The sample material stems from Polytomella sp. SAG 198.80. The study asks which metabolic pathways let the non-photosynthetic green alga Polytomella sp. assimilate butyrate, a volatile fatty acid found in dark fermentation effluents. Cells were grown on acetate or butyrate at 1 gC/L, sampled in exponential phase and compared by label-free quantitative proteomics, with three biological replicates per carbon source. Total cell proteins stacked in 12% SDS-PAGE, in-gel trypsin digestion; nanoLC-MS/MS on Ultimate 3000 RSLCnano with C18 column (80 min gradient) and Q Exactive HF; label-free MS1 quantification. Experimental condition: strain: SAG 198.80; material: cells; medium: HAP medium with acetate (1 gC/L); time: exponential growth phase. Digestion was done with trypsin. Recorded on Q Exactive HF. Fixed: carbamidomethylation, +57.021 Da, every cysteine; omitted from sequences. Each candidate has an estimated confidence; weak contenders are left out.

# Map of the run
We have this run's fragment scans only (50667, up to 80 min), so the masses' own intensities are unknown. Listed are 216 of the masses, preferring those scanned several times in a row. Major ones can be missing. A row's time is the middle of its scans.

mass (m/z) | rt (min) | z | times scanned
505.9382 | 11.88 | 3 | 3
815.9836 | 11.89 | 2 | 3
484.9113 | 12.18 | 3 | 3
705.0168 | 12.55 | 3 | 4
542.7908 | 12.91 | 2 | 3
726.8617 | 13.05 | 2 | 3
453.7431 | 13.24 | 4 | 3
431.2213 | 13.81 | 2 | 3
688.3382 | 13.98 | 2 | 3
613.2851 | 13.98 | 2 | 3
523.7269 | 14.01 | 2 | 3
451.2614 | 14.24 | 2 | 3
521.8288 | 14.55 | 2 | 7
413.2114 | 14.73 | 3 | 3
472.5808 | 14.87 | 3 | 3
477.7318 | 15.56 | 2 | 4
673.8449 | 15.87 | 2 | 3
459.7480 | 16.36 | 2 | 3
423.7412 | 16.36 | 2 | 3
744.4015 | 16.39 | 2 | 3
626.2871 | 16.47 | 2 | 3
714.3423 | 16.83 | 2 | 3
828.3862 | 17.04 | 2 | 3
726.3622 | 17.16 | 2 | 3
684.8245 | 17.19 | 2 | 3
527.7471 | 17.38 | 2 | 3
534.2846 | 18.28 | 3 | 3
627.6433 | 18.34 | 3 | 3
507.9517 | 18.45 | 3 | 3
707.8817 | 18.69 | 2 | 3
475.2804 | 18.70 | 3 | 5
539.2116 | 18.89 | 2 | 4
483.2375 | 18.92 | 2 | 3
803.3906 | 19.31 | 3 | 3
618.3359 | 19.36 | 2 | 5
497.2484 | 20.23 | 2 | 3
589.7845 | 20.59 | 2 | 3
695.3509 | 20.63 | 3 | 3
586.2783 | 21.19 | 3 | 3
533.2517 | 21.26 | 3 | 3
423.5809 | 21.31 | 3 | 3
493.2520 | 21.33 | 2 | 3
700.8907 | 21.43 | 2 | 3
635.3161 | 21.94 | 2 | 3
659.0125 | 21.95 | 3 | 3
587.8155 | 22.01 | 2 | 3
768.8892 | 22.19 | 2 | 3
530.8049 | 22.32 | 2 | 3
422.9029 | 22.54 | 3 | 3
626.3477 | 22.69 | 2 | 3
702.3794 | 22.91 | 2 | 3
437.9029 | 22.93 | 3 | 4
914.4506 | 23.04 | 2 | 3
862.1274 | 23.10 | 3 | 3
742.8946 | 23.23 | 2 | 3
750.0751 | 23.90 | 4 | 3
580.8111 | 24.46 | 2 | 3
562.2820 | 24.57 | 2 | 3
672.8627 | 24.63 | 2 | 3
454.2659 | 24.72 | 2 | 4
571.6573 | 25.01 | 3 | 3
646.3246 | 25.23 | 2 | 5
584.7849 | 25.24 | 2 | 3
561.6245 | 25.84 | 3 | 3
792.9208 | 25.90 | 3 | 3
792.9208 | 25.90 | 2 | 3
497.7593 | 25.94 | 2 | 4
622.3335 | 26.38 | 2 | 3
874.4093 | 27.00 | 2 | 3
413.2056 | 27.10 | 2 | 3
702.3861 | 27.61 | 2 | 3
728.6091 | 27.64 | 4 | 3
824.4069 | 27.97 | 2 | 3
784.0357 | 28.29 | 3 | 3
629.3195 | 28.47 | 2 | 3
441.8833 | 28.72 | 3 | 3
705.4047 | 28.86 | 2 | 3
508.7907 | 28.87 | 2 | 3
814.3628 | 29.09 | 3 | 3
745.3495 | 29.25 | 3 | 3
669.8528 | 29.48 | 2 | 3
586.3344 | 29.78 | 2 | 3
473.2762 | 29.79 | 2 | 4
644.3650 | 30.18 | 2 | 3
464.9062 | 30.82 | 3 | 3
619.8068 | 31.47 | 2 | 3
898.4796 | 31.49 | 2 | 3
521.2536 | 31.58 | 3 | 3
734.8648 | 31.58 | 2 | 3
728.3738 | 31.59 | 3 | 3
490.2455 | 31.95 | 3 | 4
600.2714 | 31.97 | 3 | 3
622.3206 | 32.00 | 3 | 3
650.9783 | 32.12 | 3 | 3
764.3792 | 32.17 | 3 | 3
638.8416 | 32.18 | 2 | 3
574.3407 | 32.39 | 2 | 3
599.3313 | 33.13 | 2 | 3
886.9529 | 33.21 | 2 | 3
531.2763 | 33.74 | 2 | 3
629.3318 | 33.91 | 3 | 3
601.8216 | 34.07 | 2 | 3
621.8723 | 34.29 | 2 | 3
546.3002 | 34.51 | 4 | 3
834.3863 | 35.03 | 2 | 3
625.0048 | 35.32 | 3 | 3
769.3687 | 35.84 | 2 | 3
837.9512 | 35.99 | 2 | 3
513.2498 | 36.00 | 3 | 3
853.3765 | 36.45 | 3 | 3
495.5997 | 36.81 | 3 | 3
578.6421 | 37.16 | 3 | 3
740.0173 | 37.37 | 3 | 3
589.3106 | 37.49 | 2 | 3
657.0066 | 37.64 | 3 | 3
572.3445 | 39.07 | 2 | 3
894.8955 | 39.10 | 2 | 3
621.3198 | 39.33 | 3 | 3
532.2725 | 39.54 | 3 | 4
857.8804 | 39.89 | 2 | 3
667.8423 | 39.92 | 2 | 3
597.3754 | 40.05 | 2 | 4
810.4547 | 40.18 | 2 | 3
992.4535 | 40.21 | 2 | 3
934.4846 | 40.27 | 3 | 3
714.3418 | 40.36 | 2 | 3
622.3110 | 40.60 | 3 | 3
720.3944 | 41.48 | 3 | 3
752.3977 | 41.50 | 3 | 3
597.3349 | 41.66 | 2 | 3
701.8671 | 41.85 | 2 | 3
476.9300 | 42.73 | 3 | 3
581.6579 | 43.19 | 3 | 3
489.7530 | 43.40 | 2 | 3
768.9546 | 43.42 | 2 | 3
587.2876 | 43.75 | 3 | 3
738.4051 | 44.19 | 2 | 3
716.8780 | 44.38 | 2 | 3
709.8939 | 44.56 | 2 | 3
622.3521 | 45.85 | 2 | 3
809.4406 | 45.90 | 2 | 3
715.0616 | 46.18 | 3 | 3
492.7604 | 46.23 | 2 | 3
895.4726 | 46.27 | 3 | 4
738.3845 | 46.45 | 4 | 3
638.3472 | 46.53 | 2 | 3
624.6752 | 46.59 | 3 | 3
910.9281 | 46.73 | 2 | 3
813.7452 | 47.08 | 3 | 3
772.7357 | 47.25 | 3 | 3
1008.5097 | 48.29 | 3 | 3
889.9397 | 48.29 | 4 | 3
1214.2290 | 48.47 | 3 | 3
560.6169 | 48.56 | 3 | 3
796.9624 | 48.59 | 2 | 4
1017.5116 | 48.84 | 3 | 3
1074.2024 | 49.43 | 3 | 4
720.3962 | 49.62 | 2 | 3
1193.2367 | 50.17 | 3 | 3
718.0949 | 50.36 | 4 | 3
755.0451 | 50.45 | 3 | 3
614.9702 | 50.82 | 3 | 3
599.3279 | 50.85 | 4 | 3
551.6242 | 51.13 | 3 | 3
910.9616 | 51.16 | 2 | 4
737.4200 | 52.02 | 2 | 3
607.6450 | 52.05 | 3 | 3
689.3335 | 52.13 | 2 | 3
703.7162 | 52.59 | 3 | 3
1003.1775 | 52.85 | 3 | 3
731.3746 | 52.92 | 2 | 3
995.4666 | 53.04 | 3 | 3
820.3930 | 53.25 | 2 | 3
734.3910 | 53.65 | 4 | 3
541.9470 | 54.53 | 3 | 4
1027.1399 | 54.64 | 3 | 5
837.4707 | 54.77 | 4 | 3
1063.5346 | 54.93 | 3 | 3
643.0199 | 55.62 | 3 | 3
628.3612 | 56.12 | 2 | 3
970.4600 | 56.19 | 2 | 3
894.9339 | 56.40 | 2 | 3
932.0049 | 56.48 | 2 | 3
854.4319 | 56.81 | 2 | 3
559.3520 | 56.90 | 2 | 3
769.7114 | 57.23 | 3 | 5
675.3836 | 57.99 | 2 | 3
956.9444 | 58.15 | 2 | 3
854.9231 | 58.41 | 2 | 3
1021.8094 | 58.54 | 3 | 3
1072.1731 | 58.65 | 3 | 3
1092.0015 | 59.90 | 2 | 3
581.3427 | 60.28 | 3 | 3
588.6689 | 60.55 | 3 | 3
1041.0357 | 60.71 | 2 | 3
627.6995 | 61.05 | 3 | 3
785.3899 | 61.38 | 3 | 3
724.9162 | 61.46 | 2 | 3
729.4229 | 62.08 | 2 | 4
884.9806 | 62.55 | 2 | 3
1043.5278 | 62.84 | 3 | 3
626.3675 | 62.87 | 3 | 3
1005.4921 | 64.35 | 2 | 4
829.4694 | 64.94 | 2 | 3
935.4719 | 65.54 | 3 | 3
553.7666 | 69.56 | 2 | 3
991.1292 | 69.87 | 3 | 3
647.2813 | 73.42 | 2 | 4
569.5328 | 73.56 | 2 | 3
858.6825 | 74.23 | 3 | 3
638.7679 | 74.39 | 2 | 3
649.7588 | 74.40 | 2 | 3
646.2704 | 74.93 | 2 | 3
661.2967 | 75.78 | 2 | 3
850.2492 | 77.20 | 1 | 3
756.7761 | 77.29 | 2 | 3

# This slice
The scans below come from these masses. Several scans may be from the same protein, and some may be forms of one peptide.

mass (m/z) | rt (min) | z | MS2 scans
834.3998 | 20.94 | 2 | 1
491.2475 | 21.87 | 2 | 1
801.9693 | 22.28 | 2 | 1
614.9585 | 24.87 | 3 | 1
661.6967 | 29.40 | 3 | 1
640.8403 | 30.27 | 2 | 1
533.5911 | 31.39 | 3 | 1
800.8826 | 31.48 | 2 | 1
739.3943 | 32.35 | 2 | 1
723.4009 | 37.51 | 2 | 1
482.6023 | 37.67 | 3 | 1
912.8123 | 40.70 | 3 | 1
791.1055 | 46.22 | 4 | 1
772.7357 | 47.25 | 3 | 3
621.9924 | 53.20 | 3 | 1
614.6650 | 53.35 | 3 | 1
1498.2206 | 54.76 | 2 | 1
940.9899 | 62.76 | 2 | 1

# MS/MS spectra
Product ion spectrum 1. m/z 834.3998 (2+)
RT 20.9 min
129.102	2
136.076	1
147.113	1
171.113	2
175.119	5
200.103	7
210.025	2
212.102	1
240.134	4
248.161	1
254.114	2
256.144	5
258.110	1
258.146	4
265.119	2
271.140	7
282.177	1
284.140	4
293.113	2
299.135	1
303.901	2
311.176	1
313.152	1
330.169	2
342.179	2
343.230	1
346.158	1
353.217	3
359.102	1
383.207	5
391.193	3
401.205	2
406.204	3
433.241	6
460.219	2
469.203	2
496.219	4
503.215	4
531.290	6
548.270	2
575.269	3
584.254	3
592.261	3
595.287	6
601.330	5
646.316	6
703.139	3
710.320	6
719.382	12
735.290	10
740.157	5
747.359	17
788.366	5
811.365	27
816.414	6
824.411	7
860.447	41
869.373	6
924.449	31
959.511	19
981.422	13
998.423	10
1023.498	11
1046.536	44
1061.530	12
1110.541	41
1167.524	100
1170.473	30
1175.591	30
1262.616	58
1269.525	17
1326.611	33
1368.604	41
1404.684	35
Candidate: AQAASESVLTDVSM[Oxidation]SR (confidence 99%)
Source protein: Peroxin-3 (PPAR00522_LOCUS14309, A0A7S0V7Y1, Polytomella parva)
Peaks accounted for:
y1: 175.119
y4: 496.219
y5: 595.287
y6: 710.320
y7: 811.365
y8: 924.449
y9: 1023.498
y10: 1110.541
y12: 1326.611
b2: 200.103
b3: 271.140
b4: 342.179
y5-CH4SO: 531.290
y6-CH4SO: 646.316
y7-CH4SO: 747.359
y8-CH4SO: 860.447
y9-CH4SO: 959.511
y11-CH4SO: 1175.591
y12-CH4SO: 1262.616
b3-NH3: 254.114

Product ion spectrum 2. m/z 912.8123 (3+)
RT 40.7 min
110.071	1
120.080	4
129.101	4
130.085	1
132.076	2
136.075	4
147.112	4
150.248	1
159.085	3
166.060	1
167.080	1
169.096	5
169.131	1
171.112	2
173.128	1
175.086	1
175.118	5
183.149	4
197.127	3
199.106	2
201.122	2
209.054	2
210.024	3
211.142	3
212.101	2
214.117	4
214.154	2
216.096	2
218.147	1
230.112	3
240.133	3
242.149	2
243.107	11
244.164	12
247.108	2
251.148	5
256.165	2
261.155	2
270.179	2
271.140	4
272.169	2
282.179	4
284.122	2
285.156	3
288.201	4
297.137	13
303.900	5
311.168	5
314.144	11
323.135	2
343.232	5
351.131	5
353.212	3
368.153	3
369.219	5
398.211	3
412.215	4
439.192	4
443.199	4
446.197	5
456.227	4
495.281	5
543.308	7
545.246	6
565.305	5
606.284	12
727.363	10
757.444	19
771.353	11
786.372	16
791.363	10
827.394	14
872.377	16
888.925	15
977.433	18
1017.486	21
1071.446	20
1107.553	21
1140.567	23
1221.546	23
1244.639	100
Candidate: unassigned

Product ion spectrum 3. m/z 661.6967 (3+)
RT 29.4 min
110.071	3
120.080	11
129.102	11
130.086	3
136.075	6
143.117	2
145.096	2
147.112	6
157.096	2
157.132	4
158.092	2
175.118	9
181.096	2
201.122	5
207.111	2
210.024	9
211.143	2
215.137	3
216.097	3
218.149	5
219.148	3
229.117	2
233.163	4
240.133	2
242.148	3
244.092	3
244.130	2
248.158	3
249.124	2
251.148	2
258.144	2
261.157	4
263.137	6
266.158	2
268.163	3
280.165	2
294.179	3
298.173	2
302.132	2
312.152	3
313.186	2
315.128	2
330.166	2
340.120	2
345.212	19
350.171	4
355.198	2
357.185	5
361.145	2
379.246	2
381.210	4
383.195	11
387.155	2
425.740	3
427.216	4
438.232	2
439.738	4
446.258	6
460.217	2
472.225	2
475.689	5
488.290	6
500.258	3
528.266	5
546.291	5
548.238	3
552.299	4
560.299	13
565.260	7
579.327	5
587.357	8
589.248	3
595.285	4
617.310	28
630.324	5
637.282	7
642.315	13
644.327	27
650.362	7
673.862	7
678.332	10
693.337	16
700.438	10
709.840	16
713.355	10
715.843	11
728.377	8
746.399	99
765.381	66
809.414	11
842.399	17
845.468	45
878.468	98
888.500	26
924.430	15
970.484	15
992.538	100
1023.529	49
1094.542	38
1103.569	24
Candidate: KHLAEADIIFVSVNTPTK (confidence 99%)
Source protein: UDP-glucose 6-dehydrogenase (PPAR00522_LOCUS13861, A0A7S0YIZ8, Polytomella parva)
Peaks accounted for:
y1: 147.112
y2: 248.158
y3: 345.212
y4: 446.258
y5: 560.299
y7: 746.399
y8: 845.468
y9: 992.538
b2: 266.158
b3: 379.246
b5: 579.327
b6: 650.362
b7: 765.381
b7^2: 383.195
b8: 878.468
b8^2: 439.738
y1-H2O: 129.102
y1-NH3: 130.086
internal-DI-CO: 201.122
internal-NT: 216.097
internal-DI: 229.117
internal-IF-CO: 233.163
internal-HL: 251.148
internal-IF: 261.157
immonium H: 110.071
immonium F: 120.080

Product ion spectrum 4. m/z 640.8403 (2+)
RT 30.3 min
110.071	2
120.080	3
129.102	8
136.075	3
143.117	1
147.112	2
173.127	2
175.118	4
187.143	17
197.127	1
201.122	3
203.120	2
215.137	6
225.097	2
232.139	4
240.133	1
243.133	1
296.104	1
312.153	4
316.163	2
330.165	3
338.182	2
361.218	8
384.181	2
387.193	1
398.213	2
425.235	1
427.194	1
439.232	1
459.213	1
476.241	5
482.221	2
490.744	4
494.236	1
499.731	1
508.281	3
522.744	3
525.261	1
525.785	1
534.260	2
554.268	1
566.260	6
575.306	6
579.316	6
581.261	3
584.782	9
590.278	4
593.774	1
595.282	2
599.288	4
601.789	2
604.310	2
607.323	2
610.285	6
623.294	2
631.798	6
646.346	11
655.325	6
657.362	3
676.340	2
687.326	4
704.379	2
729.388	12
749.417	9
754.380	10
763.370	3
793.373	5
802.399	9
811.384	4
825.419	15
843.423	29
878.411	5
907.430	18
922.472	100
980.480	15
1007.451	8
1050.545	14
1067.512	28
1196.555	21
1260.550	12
Candidate: MVKPAFIFDGR (confidence 99%)
Source protein: UDP-glucose 6-dehydrogenase (PPAR00522_LOCUS13861, A0A7S0YIZ8, Polytomella parva)
Peaks accounted for:
y1: 175.118
y2: 232.139
y4: 494.236
y5: 607.323
y6: 754.380
y7: 825.419
y8: 922.472
y9^2: 525.785
b4-NH3: 439.232
a2: 203.120
internal-PAF: 316.163
immonium F: 120.080
Likely co-fragmented peptide: TLESLLESHNM[Oxidation]AVDVSR [z=3] - b2 215.137, y3 361.218, y4 476.241, y6 646.346, y8 907.430, y11 1260.550

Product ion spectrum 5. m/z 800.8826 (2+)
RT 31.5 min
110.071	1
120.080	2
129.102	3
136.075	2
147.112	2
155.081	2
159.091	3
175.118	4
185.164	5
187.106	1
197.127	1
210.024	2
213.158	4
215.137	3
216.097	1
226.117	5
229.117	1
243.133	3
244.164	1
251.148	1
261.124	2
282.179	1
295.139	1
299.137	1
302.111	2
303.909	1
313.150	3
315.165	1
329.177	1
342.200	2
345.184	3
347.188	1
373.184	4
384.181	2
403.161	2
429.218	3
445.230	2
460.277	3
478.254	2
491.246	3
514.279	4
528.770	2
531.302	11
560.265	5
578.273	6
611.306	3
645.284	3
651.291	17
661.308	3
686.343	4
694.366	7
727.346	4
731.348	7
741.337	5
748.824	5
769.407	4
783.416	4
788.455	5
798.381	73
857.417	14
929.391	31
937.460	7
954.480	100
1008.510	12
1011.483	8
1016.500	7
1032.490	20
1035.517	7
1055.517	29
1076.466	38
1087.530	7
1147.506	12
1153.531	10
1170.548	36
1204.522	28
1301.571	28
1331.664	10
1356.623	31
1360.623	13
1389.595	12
Candidate: LEWDTPYYPMKR at M+2 (confidence 99%)
Source protein: UDP-glucose 6-dehydrogenase (PPAR00522_LOCUS13861, A0A7S0YIZ8, Polytomella parva)
Peaks accounted for:
y1: 175.118
y4: 531.302
y5: 694.366
y6: 857.417
y7: 954.480
y8: 1055.517
y9: 1170.548
y10: 1356.623
b2: 243.133
b3: 429.218
b5: 645.284
y4-NH3: 514.279
y7-NH3: 937.460
y9-NH3: 1153.531
b9-H2O: 1147.506
a2: 215.137
internal-WDT: 403.161
immonium Y: 136.075
immonium W: 159.091

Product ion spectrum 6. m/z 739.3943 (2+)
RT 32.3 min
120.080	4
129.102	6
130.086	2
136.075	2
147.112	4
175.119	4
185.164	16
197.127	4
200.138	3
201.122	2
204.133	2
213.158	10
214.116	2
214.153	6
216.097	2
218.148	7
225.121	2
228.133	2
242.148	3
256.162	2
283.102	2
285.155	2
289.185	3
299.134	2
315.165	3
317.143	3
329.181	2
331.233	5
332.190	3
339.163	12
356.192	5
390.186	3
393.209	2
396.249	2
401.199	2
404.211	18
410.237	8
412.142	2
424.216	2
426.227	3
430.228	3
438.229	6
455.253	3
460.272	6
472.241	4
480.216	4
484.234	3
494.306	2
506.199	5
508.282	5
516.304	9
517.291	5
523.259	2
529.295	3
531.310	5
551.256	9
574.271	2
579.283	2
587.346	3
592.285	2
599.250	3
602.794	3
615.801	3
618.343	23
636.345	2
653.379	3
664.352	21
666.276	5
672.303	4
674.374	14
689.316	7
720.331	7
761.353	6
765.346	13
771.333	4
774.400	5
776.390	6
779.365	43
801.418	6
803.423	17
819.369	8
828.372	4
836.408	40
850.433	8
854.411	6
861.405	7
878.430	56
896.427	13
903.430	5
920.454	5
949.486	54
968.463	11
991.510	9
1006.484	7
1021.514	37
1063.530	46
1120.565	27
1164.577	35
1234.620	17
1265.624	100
Candidate: IVTTNLW[Dioxidation]SAELAK (confidence 90%)
Source protein: UDP-glucose 6-dehydrogenase (PPAR00522_LOCUS13861, A0A7S0YIZ8, Polytomella parva)
Peaks accounted for:
y1: 147.112
y2: 218.148
y3: 331.233
y4: 460.272
y5: 531.310
y6: 618.343
y7: 836.408
y8: 949.486
y9: 1063.530
y10: 1164.577
y11: 1265.624
b2: 213.158
b5: 529.295
y1-H2O: 129.102
y1-NH3: 130.086
y2-H2O: 200.138
y2-NH3: 201.122
y7-NH3: 819.369
y9-H2O^2: 523.259
y10-NH3^2: 574.271
a2: 185.164
internal-TTN-H2O: 299.134
internal-TTN: 317.143
internal-TNL: 329.181
internal-SAEL: 401.199
internal-TTNL: 430.228

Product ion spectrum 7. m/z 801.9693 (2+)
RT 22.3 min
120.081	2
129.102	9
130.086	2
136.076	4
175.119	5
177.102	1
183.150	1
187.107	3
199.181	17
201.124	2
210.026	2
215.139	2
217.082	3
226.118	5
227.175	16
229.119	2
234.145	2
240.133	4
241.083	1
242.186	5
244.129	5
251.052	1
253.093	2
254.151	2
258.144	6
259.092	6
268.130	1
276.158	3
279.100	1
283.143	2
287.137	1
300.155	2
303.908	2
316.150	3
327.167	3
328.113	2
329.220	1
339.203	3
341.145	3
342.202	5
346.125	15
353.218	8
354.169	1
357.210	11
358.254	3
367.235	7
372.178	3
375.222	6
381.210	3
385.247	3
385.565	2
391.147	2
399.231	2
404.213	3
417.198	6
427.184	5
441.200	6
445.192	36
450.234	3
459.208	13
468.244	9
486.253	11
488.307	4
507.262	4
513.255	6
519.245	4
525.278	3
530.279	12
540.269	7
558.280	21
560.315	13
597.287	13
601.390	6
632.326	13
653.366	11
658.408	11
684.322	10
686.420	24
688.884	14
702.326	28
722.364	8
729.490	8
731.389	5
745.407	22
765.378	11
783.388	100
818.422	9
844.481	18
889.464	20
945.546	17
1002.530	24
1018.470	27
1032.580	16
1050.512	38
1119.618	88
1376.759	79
Candidate: LIASVSSTDKIIVEK (confidence 99%)
Source protein: UDP-glucose 6-dehydrogenase (PPAR00522_LOCUS13861, A0A7S0YIZ8, Polytomella parva)
Peaks accounted for:
y2: 276.158
y3: 375.222
y4: 488.307
y5: 601.390
y6: 729.490
y9: 1032.580
y10: 1119.618
y10^2: 560.315
y12^2: 653.366
y13: 1376.759
y13^2: 688.884
b2: 227.175
b4: 385.247
y1-H2O: 129.102
y1-NH3: 130.086
y2-H2O: 258.144
y3-H2O: 357.210
b4-H2O: 367.235
a2: 199.181
internal-IVE: 342.202
internal-SSTD: 391.147

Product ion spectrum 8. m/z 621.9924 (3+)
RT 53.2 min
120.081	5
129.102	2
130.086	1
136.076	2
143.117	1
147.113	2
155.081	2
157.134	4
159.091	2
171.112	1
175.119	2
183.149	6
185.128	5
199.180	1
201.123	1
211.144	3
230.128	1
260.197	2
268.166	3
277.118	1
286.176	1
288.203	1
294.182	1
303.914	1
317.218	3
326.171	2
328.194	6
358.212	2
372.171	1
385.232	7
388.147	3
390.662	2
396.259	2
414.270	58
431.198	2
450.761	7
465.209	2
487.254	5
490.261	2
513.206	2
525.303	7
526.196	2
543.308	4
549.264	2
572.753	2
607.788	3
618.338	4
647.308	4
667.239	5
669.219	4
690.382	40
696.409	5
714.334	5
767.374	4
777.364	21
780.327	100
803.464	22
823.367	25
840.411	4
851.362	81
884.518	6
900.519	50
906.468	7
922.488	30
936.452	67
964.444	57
Candidate: IAAWNSDALPIFEPGLK + a sodium ion in place of a proton (+21.982 Da) (site open) (confidence 90%)
Source protein: UDP-glucose 6-dehydrogenase (PPAR00522_LOCUS13861, A0A7S0YIZ8, Polytomella parva)
Peaks accounted for:
y1: 147.113
y2: 260.197
y3: 317.218
y4: 414.270
y5: 543.308
y6: 690.382
y7: 803.464
y8: 900.519
y8^2: 450.761
b2: 185.128
b7: 780.327
b8: 851.362
b9: 964.444
y1-H2O: 129.102
y1-NH3: 130.086
y4-H2O: 396.259
y5-H2O: 525.303
a2: 157.134
a8: 823.367
a9: 936.452
internal-GL-CO: 143.117
internal-PG: 155.081
internal-GL: 171.112
internal-LP-CO: 183.149
internal-LP: 211.144
internal-PGL: 268.166
internal-FE: 277.118
internal-PIF: 358.212
internal-PIFE: 487.254
immonium F: 120.081
immonium W: 159.091

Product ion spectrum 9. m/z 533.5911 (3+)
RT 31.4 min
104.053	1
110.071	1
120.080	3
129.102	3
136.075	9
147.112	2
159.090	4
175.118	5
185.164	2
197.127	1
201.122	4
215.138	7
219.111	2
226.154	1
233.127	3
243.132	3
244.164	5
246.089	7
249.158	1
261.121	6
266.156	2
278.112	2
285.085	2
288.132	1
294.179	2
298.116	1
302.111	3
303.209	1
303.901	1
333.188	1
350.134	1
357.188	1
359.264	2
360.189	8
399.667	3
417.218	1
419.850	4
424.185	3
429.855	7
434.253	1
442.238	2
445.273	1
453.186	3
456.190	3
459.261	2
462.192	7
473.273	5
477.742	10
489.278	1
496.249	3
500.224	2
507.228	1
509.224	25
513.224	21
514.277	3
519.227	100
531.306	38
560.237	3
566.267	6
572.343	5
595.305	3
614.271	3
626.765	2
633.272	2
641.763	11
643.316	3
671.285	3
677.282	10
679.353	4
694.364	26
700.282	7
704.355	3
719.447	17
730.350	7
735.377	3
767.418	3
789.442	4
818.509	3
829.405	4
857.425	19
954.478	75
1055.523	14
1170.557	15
Candidate: LEWDTPYYPMKR (confidence 99%)
Source protein: UDP-glucose 6-dehydrogenase (PPAR00522_LOCUS13861, A0A7S0YIZ8, Polytomella parva)
Peaks accounted for:
y1: 175.118
y2: 303.209
y3: 434.253
y4: 531.306
y4^2: 266.156
y5: 694.364
y6: 857.425
y7: 954.478
y7^2: 477.742
y8: 1055.523
y9: 1170.557
b2: 243.132
y3-NH3: 417.218
y4-NH3: 514.277
a2: 215.138
internal-PYY: 424.185
immonium M: 104.053
immonium Y: 136.075
immonium W: 159.090

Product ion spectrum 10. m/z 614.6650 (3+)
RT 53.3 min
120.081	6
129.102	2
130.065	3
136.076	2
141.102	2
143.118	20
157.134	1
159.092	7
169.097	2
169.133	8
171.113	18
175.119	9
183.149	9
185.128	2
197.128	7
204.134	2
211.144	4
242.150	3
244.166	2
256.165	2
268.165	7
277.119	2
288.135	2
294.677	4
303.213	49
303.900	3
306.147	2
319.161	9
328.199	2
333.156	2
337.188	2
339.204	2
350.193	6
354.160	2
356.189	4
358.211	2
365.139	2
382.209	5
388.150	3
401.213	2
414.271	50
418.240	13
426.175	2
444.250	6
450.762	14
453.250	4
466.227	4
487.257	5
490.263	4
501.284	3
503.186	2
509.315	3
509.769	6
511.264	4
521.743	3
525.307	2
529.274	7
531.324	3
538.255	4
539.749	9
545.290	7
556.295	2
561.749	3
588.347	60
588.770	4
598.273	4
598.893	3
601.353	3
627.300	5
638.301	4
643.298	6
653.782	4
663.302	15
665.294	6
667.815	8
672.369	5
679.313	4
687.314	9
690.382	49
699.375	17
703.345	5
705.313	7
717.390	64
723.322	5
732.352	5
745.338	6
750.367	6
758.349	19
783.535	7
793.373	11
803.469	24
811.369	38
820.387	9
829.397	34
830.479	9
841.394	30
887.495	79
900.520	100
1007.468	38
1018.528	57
Relative to scan 8, the neutral mass is about 21.98 Da lighter. The peaks in common include scan 8's b2, y4, y6, y7, y8 and y8^2. Shifted by that mass: that scan's b7 to 758.349.
Candidate: IAAWNSDALPIFEPGLK (confidence 99%)
Source protein: UDP-glucose 6-dehydrogenase (PPAR00522_LOCUS13861, A0A7S0YIZ8, Polytomella parva)
Peaks accounted for:
y4: 414.271
y6: 690.382
y7: 803.469
y8: 900.520
y8^2: 450.762
b2: 185.128
b3: 256.165
b5: 556.295
b7: 758.349
y1-H2O: 129.102
y5-H2O: 525.307
y6-H2O: 672.369
b8-H2O: 811.369
a2: 157.134
internal-PGL: 268.165
internal-PIF: 358.211
internal-PIFE: 487.257
internal-WNSD: 503.186
immonium F: 120.081
immonium W: 159.092

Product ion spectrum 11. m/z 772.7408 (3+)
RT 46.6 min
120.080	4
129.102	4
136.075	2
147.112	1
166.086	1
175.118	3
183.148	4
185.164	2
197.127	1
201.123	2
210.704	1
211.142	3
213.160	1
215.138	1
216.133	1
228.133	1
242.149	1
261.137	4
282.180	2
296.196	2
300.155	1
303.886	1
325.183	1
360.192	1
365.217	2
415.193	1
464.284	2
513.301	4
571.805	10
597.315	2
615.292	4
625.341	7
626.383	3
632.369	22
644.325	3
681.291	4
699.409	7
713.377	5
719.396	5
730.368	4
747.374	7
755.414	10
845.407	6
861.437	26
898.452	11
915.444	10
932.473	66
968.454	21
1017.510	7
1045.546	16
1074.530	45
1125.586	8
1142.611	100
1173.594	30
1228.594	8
Candidate: KGDVLLEFDGVPIANDGTVSLR at M+1 (confidence 90%)
Source protein: Protease Do-like PDZ domain-containing protein (PPAR00522_LOCUS7646, A0A7S0UWI1, Polytomella parva)
Peaks accounted for:
y1: 175.118
y6: 632.369
y8: 861.437
y9: 932.473
y10: 1045.546
y11: 1142.611
y11^2: 571.805
y16^2: 845.407
b5: 513.301
b6: 626.383
b7: 755.414
b9: 1017.510
b10: 1074.530
b11: 1173.594
y7-NH3: 730.368
y9-NH3: 915.444
y11-NH3: 1125.586
internal-PI-CO: 183.148
internal-VL-CO: 185.164
internal-VP: 197.127
internal-TV: 201.123
internal-PI: 211.142
internal-VL: 213.160
internal-PIA: 282.180
immonium F: 120.080

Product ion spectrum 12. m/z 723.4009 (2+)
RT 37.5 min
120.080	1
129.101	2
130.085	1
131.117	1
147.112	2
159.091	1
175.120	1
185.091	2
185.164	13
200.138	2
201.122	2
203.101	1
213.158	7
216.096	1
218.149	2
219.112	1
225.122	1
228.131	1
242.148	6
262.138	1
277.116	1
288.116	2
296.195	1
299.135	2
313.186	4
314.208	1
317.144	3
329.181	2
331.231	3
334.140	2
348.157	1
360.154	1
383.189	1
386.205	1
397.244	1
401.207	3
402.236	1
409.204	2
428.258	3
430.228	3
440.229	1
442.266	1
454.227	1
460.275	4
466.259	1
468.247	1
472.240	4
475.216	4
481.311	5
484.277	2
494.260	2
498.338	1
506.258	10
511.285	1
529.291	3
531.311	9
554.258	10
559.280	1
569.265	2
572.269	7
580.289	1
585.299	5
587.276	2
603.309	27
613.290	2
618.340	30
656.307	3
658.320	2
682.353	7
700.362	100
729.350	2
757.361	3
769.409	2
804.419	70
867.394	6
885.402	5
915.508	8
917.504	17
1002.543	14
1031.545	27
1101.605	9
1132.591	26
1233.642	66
Relative to scan 6, the neutral mass is about 31.99 Da lighter. Recurring here: that scan's b2, b5, y1, y2, y3, y4, y5 and y6. Shifted by that mass: scan 6's y7 to 804.419, y8 to 917.504, y9 to 1031.545, y10 to 1132.591, y11 to 1233.642.
Candidate: IVTTNLWSAELAK (confidence 99%)
Source protein: UDP-glucose 6-dehydrogenase (PPAR00522_LOCUS13861, A0A7S0YIZ8, Polytomella parva)
Peaks accounted for:
y1: 147.112
y2: 218.149
y3: 331.231
y4: 460.275
y5: 531.311
y6: 618.340
y7: 804.419
y8: 917.504
y9: 1031.545
y10: 1132.591
y11: 1233.642
b2: 213.158
b3: 314.208
b5: 529.291
y1-H2O: 129.101
y1-NH3: 130.085
y2-H2O: 200.138
y2-NH3: 201.122
y4-H2O: 442.266
b3-H2O: 296.195
b4-H2O: 397.244
b5-H2O: 511.285
a2: 185.164
internal-TT-H2O: 185.091
internal-TT: 203.101
internal-TN: 216.096
internal-NL: 228.131
internal-SAE: 288.116
internal-TTN-H2O: 299.135
internal-TTN: 317.144
internal-TNL: 329.181
internal-TTNL: 430.228
immonium W: 159.091

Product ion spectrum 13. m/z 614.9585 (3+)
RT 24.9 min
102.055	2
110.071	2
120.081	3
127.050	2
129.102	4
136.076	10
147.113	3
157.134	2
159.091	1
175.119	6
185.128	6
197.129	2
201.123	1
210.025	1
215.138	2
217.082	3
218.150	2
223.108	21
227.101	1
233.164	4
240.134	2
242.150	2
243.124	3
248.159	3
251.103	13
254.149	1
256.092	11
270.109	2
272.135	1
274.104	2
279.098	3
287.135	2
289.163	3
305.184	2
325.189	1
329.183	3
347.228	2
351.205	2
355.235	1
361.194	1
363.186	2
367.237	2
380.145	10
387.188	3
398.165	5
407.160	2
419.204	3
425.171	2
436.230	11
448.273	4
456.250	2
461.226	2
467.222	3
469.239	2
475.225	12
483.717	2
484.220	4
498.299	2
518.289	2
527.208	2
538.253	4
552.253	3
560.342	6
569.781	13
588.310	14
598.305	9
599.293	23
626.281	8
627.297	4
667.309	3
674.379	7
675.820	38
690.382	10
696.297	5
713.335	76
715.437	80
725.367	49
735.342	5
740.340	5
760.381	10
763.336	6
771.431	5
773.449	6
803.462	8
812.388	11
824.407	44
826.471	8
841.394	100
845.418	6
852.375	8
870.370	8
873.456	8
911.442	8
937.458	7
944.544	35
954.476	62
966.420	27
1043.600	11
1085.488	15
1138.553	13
Candidate: none found

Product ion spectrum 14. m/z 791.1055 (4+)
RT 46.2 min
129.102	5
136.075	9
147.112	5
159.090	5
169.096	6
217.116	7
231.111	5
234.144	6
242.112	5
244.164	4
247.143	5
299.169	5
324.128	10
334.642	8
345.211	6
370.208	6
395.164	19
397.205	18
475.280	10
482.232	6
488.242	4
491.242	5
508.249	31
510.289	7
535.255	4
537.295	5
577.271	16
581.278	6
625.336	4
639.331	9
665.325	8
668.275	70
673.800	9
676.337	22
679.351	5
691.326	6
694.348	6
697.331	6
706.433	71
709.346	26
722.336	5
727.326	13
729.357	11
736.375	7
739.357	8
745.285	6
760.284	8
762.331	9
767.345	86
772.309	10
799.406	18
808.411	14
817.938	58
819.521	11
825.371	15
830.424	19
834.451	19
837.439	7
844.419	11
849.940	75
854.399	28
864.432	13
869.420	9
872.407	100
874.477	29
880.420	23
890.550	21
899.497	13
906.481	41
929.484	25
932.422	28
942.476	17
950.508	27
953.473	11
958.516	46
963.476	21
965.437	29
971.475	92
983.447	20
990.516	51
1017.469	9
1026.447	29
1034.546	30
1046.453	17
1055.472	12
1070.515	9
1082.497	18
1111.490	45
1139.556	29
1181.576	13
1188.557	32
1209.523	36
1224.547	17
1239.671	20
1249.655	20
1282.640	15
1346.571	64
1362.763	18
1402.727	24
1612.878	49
Candidate: DAHAICVLTEWDEFKHYDYEEIYSK (confidence 99%)
Source protein: UDP-glucose 6-dehydrogenase (PPAR00522_LOCUS13861, A0A7S0YIZ8, Polytomella parva)
Peaks accounted for:
y1: 147.112
y2: 234.144
y3: 397.205
y4: 510.289
y5: 639.331
y8: 1046.453
y9: 1209.523
y10: 1346.571
y10^2: 673.800
y15^2: 1026.447
b3: 324.128
b4: 395.164
b5: 508.249
b6: 668.275
b6^2: 334.642
b7: 767.345
b9^2: 491.242
y1-H2O: 129.102
y2-NH3: 217.116
b9-H2O^2: 482.232
immonium Y: 136.075
immonium W: 159.090

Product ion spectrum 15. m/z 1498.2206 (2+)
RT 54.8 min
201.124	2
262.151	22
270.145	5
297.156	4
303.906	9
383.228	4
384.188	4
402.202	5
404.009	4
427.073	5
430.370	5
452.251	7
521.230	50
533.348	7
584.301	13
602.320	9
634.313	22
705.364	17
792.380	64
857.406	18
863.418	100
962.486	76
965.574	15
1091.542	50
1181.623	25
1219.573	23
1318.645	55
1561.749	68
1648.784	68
Candidate: ISSINSISALCEASGADVQEVASAIGSDSR at M+1 (confidence 90%)
Source protein: UDP-glucose 6-dehydrogenase (PPAR00522_LOCUS13861, A0A7S0YIZ8, Polytomella parva)
Peaks accounted for:
y2: 262.151
y5: 521.230
y6: 634.313
y7: 705.364
y8: 792.380
y9: 863.418
y10: 962.486
y11: 1091.542
y12: 1219.573
y13: 1318.645
y17: 1648.784
b2: 201.124
b6: 602.320
b16: 1561.749
b3-H2O: 270.145
b4-H2O: 383.228
b6-H2O: 584.301

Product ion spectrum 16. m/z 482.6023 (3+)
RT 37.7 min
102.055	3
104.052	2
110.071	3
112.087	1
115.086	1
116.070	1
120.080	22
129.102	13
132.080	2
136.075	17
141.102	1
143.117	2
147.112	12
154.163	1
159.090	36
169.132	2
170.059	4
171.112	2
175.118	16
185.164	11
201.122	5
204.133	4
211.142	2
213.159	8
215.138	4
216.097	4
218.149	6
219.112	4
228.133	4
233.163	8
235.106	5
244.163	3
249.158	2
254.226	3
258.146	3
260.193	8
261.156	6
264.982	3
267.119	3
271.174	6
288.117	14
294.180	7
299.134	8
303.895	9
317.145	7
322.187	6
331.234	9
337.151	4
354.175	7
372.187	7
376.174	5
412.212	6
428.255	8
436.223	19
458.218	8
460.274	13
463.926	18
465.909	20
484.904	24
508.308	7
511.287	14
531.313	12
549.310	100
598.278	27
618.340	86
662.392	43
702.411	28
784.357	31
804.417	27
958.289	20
The same neutral mass as scan 12, at another charge and at about the same time. The peaks in common include scan 12's b2, y1, y2, y3, y4, y5, y6 and y7.
Candidate: IVTTNLWSAELAK (confidence 99%)
Source protein: UDP-glucose 6-dehydrogenase (PPAR00522_LOCUS13861, A0A7S0YIZ8, Polytomella parva)
Peaks accounted for:
y1: 147.112
y2: 218.149
y3: 331.234
y4: 460.274
y5: 531.313
y6: 618.340
y7: 804.417
b2: 213.159
y1-H2O: 129.102
y2-NH3: 201.122
b5-H2O: 511.287
a2: 185.164
internal-SAE: 288.117
internal-TTN-H2O: 299.134
internal-TTN: 317.145
immonium E: 102.055
immonium W: 159.090

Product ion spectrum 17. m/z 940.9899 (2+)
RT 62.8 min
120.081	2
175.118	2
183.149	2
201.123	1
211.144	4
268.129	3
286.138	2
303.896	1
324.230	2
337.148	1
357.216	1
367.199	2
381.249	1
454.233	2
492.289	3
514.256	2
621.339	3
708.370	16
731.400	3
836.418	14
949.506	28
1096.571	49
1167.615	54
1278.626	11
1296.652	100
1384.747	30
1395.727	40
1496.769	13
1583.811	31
Candidate: LSPSTVEAFLQSEGFLR (confidence 99%)
Source protein: Peroxin-3 (PPAR00522_LOCUS14309, A0A7S0V7Y1, Polytomella parva)
Peaks accounted for:
y1: 175.118
y4: 492.289
y5: 621.339
y6: 708.370
y7: 836.418
y8: 949.506
y9: 1096.571
y10: 1167.615
y11: 1296.652
y12: 1395.727
y13: 1496.769
y14: 1583.811
b2: 201.123
y11-H2O: 1278.626
b4-H2O: 367.199
internal-PST-H2O: 268.129
internal-PST: 286.138
immonium F: 120.081

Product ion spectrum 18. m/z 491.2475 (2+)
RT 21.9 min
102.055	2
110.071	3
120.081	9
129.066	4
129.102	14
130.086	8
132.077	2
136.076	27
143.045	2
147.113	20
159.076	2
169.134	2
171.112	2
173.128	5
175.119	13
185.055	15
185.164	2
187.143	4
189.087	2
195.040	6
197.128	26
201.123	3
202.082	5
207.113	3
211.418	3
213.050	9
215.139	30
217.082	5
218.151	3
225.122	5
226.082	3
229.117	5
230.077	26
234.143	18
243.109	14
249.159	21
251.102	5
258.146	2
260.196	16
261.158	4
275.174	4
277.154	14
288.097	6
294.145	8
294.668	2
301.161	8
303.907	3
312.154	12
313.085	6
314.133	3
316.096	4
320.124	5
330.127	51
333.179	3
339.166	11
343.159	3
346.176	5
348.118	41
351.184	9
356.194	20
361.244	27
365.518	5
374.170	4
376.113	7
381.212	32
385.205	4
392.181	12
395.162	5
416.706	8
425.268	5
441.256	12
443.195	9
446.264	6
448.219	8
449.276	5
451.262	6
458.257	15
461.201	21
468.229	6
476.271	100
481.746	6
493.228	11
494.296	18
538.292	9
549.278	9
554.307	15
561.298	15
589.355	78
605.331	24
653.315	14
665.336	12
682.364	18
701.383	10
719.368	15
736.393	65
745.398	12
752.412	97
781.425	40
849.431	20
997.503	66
Candidate: DNYLDTIK (confidence 99%)
Source protein: UDP-glucose 6-dehydrogenase (PPAR00522_LOCUS13861, A0A7S0YIZ8, Polytomella parva)
Peaks accounted for:
y1: 147.113
y2: 260.196
y3: 361.244
y4: 476.271
y5: 589.355
y6: 752.412
b2: 230.077
y1-H2O: 129.102
y1-NH3: 130.086
y4-H2O: 458.257
y7-NH3: 849.431
b2-NH3: 213.050
b3-NH3: 376.113
a2: 202.082
internal-YLD: 392.181
internal-YLDT: 493.228
immonium Y: 136.076

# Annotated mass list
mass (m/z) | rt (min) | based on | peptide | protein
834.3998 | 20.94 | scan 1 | AQAASESVLTDVSM[Oxidation]SR | Peroxin-3 (A0A7S0V7Y1)
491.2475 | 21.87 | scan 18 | DNYLDTIK | UDP-glucose 6-dehydrogenase (A0A7S0YIZ8)
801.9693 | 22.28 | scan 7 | LIASVSSTDKIIVEK | UDP-glucose 6-dehydrogenase (A0A7S0YIZ8)
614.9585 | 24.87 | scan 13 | unknown | -
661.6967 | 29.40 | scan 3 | KHLAEADIIFVSVNTPTK | UDP-glucose 6-dehydrogenase (A0A7S0YIZ8)
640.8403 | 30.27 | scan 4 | MVKPAFIFDGR | UDP-glucose 6-dehydrogenase (A0A7S0YIZ8)
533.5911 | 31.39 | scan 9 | LEWDTPYYPMKR | UDP-glucose 6-dehydrogenase (A0A7S0YIZ8)
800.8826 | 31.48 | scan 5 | LEWDTPYYPMKR at M+2 | UDP-glucose 6-dehydrogenase (A0A7S0YIZ8)
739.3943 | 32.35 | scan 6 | IVTTNLW[Dioxidation]SAELAK | UDP-glucose 6-dehydrogenase (A0A7S0YIZ8)
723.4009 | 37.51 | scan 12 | IVTTNLWSAELAK | UDP-glucose 6-dehydrogenase (A0A7S0YIZ8)
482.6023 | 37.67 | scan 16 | IVTTNLWSAELAK | UDP-glucose 6-dehydrogenase (A0A7S0YIZ8)
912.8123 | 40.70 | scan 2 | unknown | -
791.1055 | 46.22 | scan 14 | DAHAICVLTEWDEFKHYDYEEIYSK | UDP-glucose 6-dehydrogenase (A0A7S0YIZ8)
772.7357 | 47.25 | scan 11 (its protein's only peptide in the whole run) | KGDVLLEFDGVPIANDGTVSLR at M+1 | Protease Do-like PDZ domain-containing protein (A0A7S0UWI1) (rests on one peptide)
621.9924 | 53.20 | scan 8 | IAAWNSDALPIFEPGLK with a sodium ion in place of a proton (+21.982 Da) (unlocalised) | UDP-glucose 6-dehydrogenase (A0A7S0YIZ8)
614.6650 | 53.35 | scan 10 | IAAWNSDALPIFEPGLK | UDP-glucose 6-dehydrogenase (A0A7S0YIZ8)
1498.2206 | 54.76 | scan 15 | ISSINSISALCEASGADVQEVASAIGSDSR at M+1 | UDP-glucose 6-dehydrogenase (A0A7S0YIZ8)
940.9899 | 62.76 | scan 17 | LSPSTVEAFLQSEGFLR | Peroxin-3 (A0A7S0V7Y1)

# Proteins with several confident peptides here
- Scans 1 and 17: 2 peptides of Peroxin-3 (PPAR00522_LOCUS14309, A0A7S0V7Y1, Polytomella parva). These scans cover residues 178-194 and 204-219 of its 394 residues.
- Scans 3, 4, 5, 6, 7, 8, 9, 10, 12, 14, 15, 16 and 18: 9 peptides of UDP-glucose 6-dehydrogenase (PPAR00522_LOCUS13861, A0A7S0YIZ8, Polytomella parva). These scans cover residues 38-54, 73-90, 111-125, 205-217, 228-257, 382-393 and 405-448 of its 475 residues.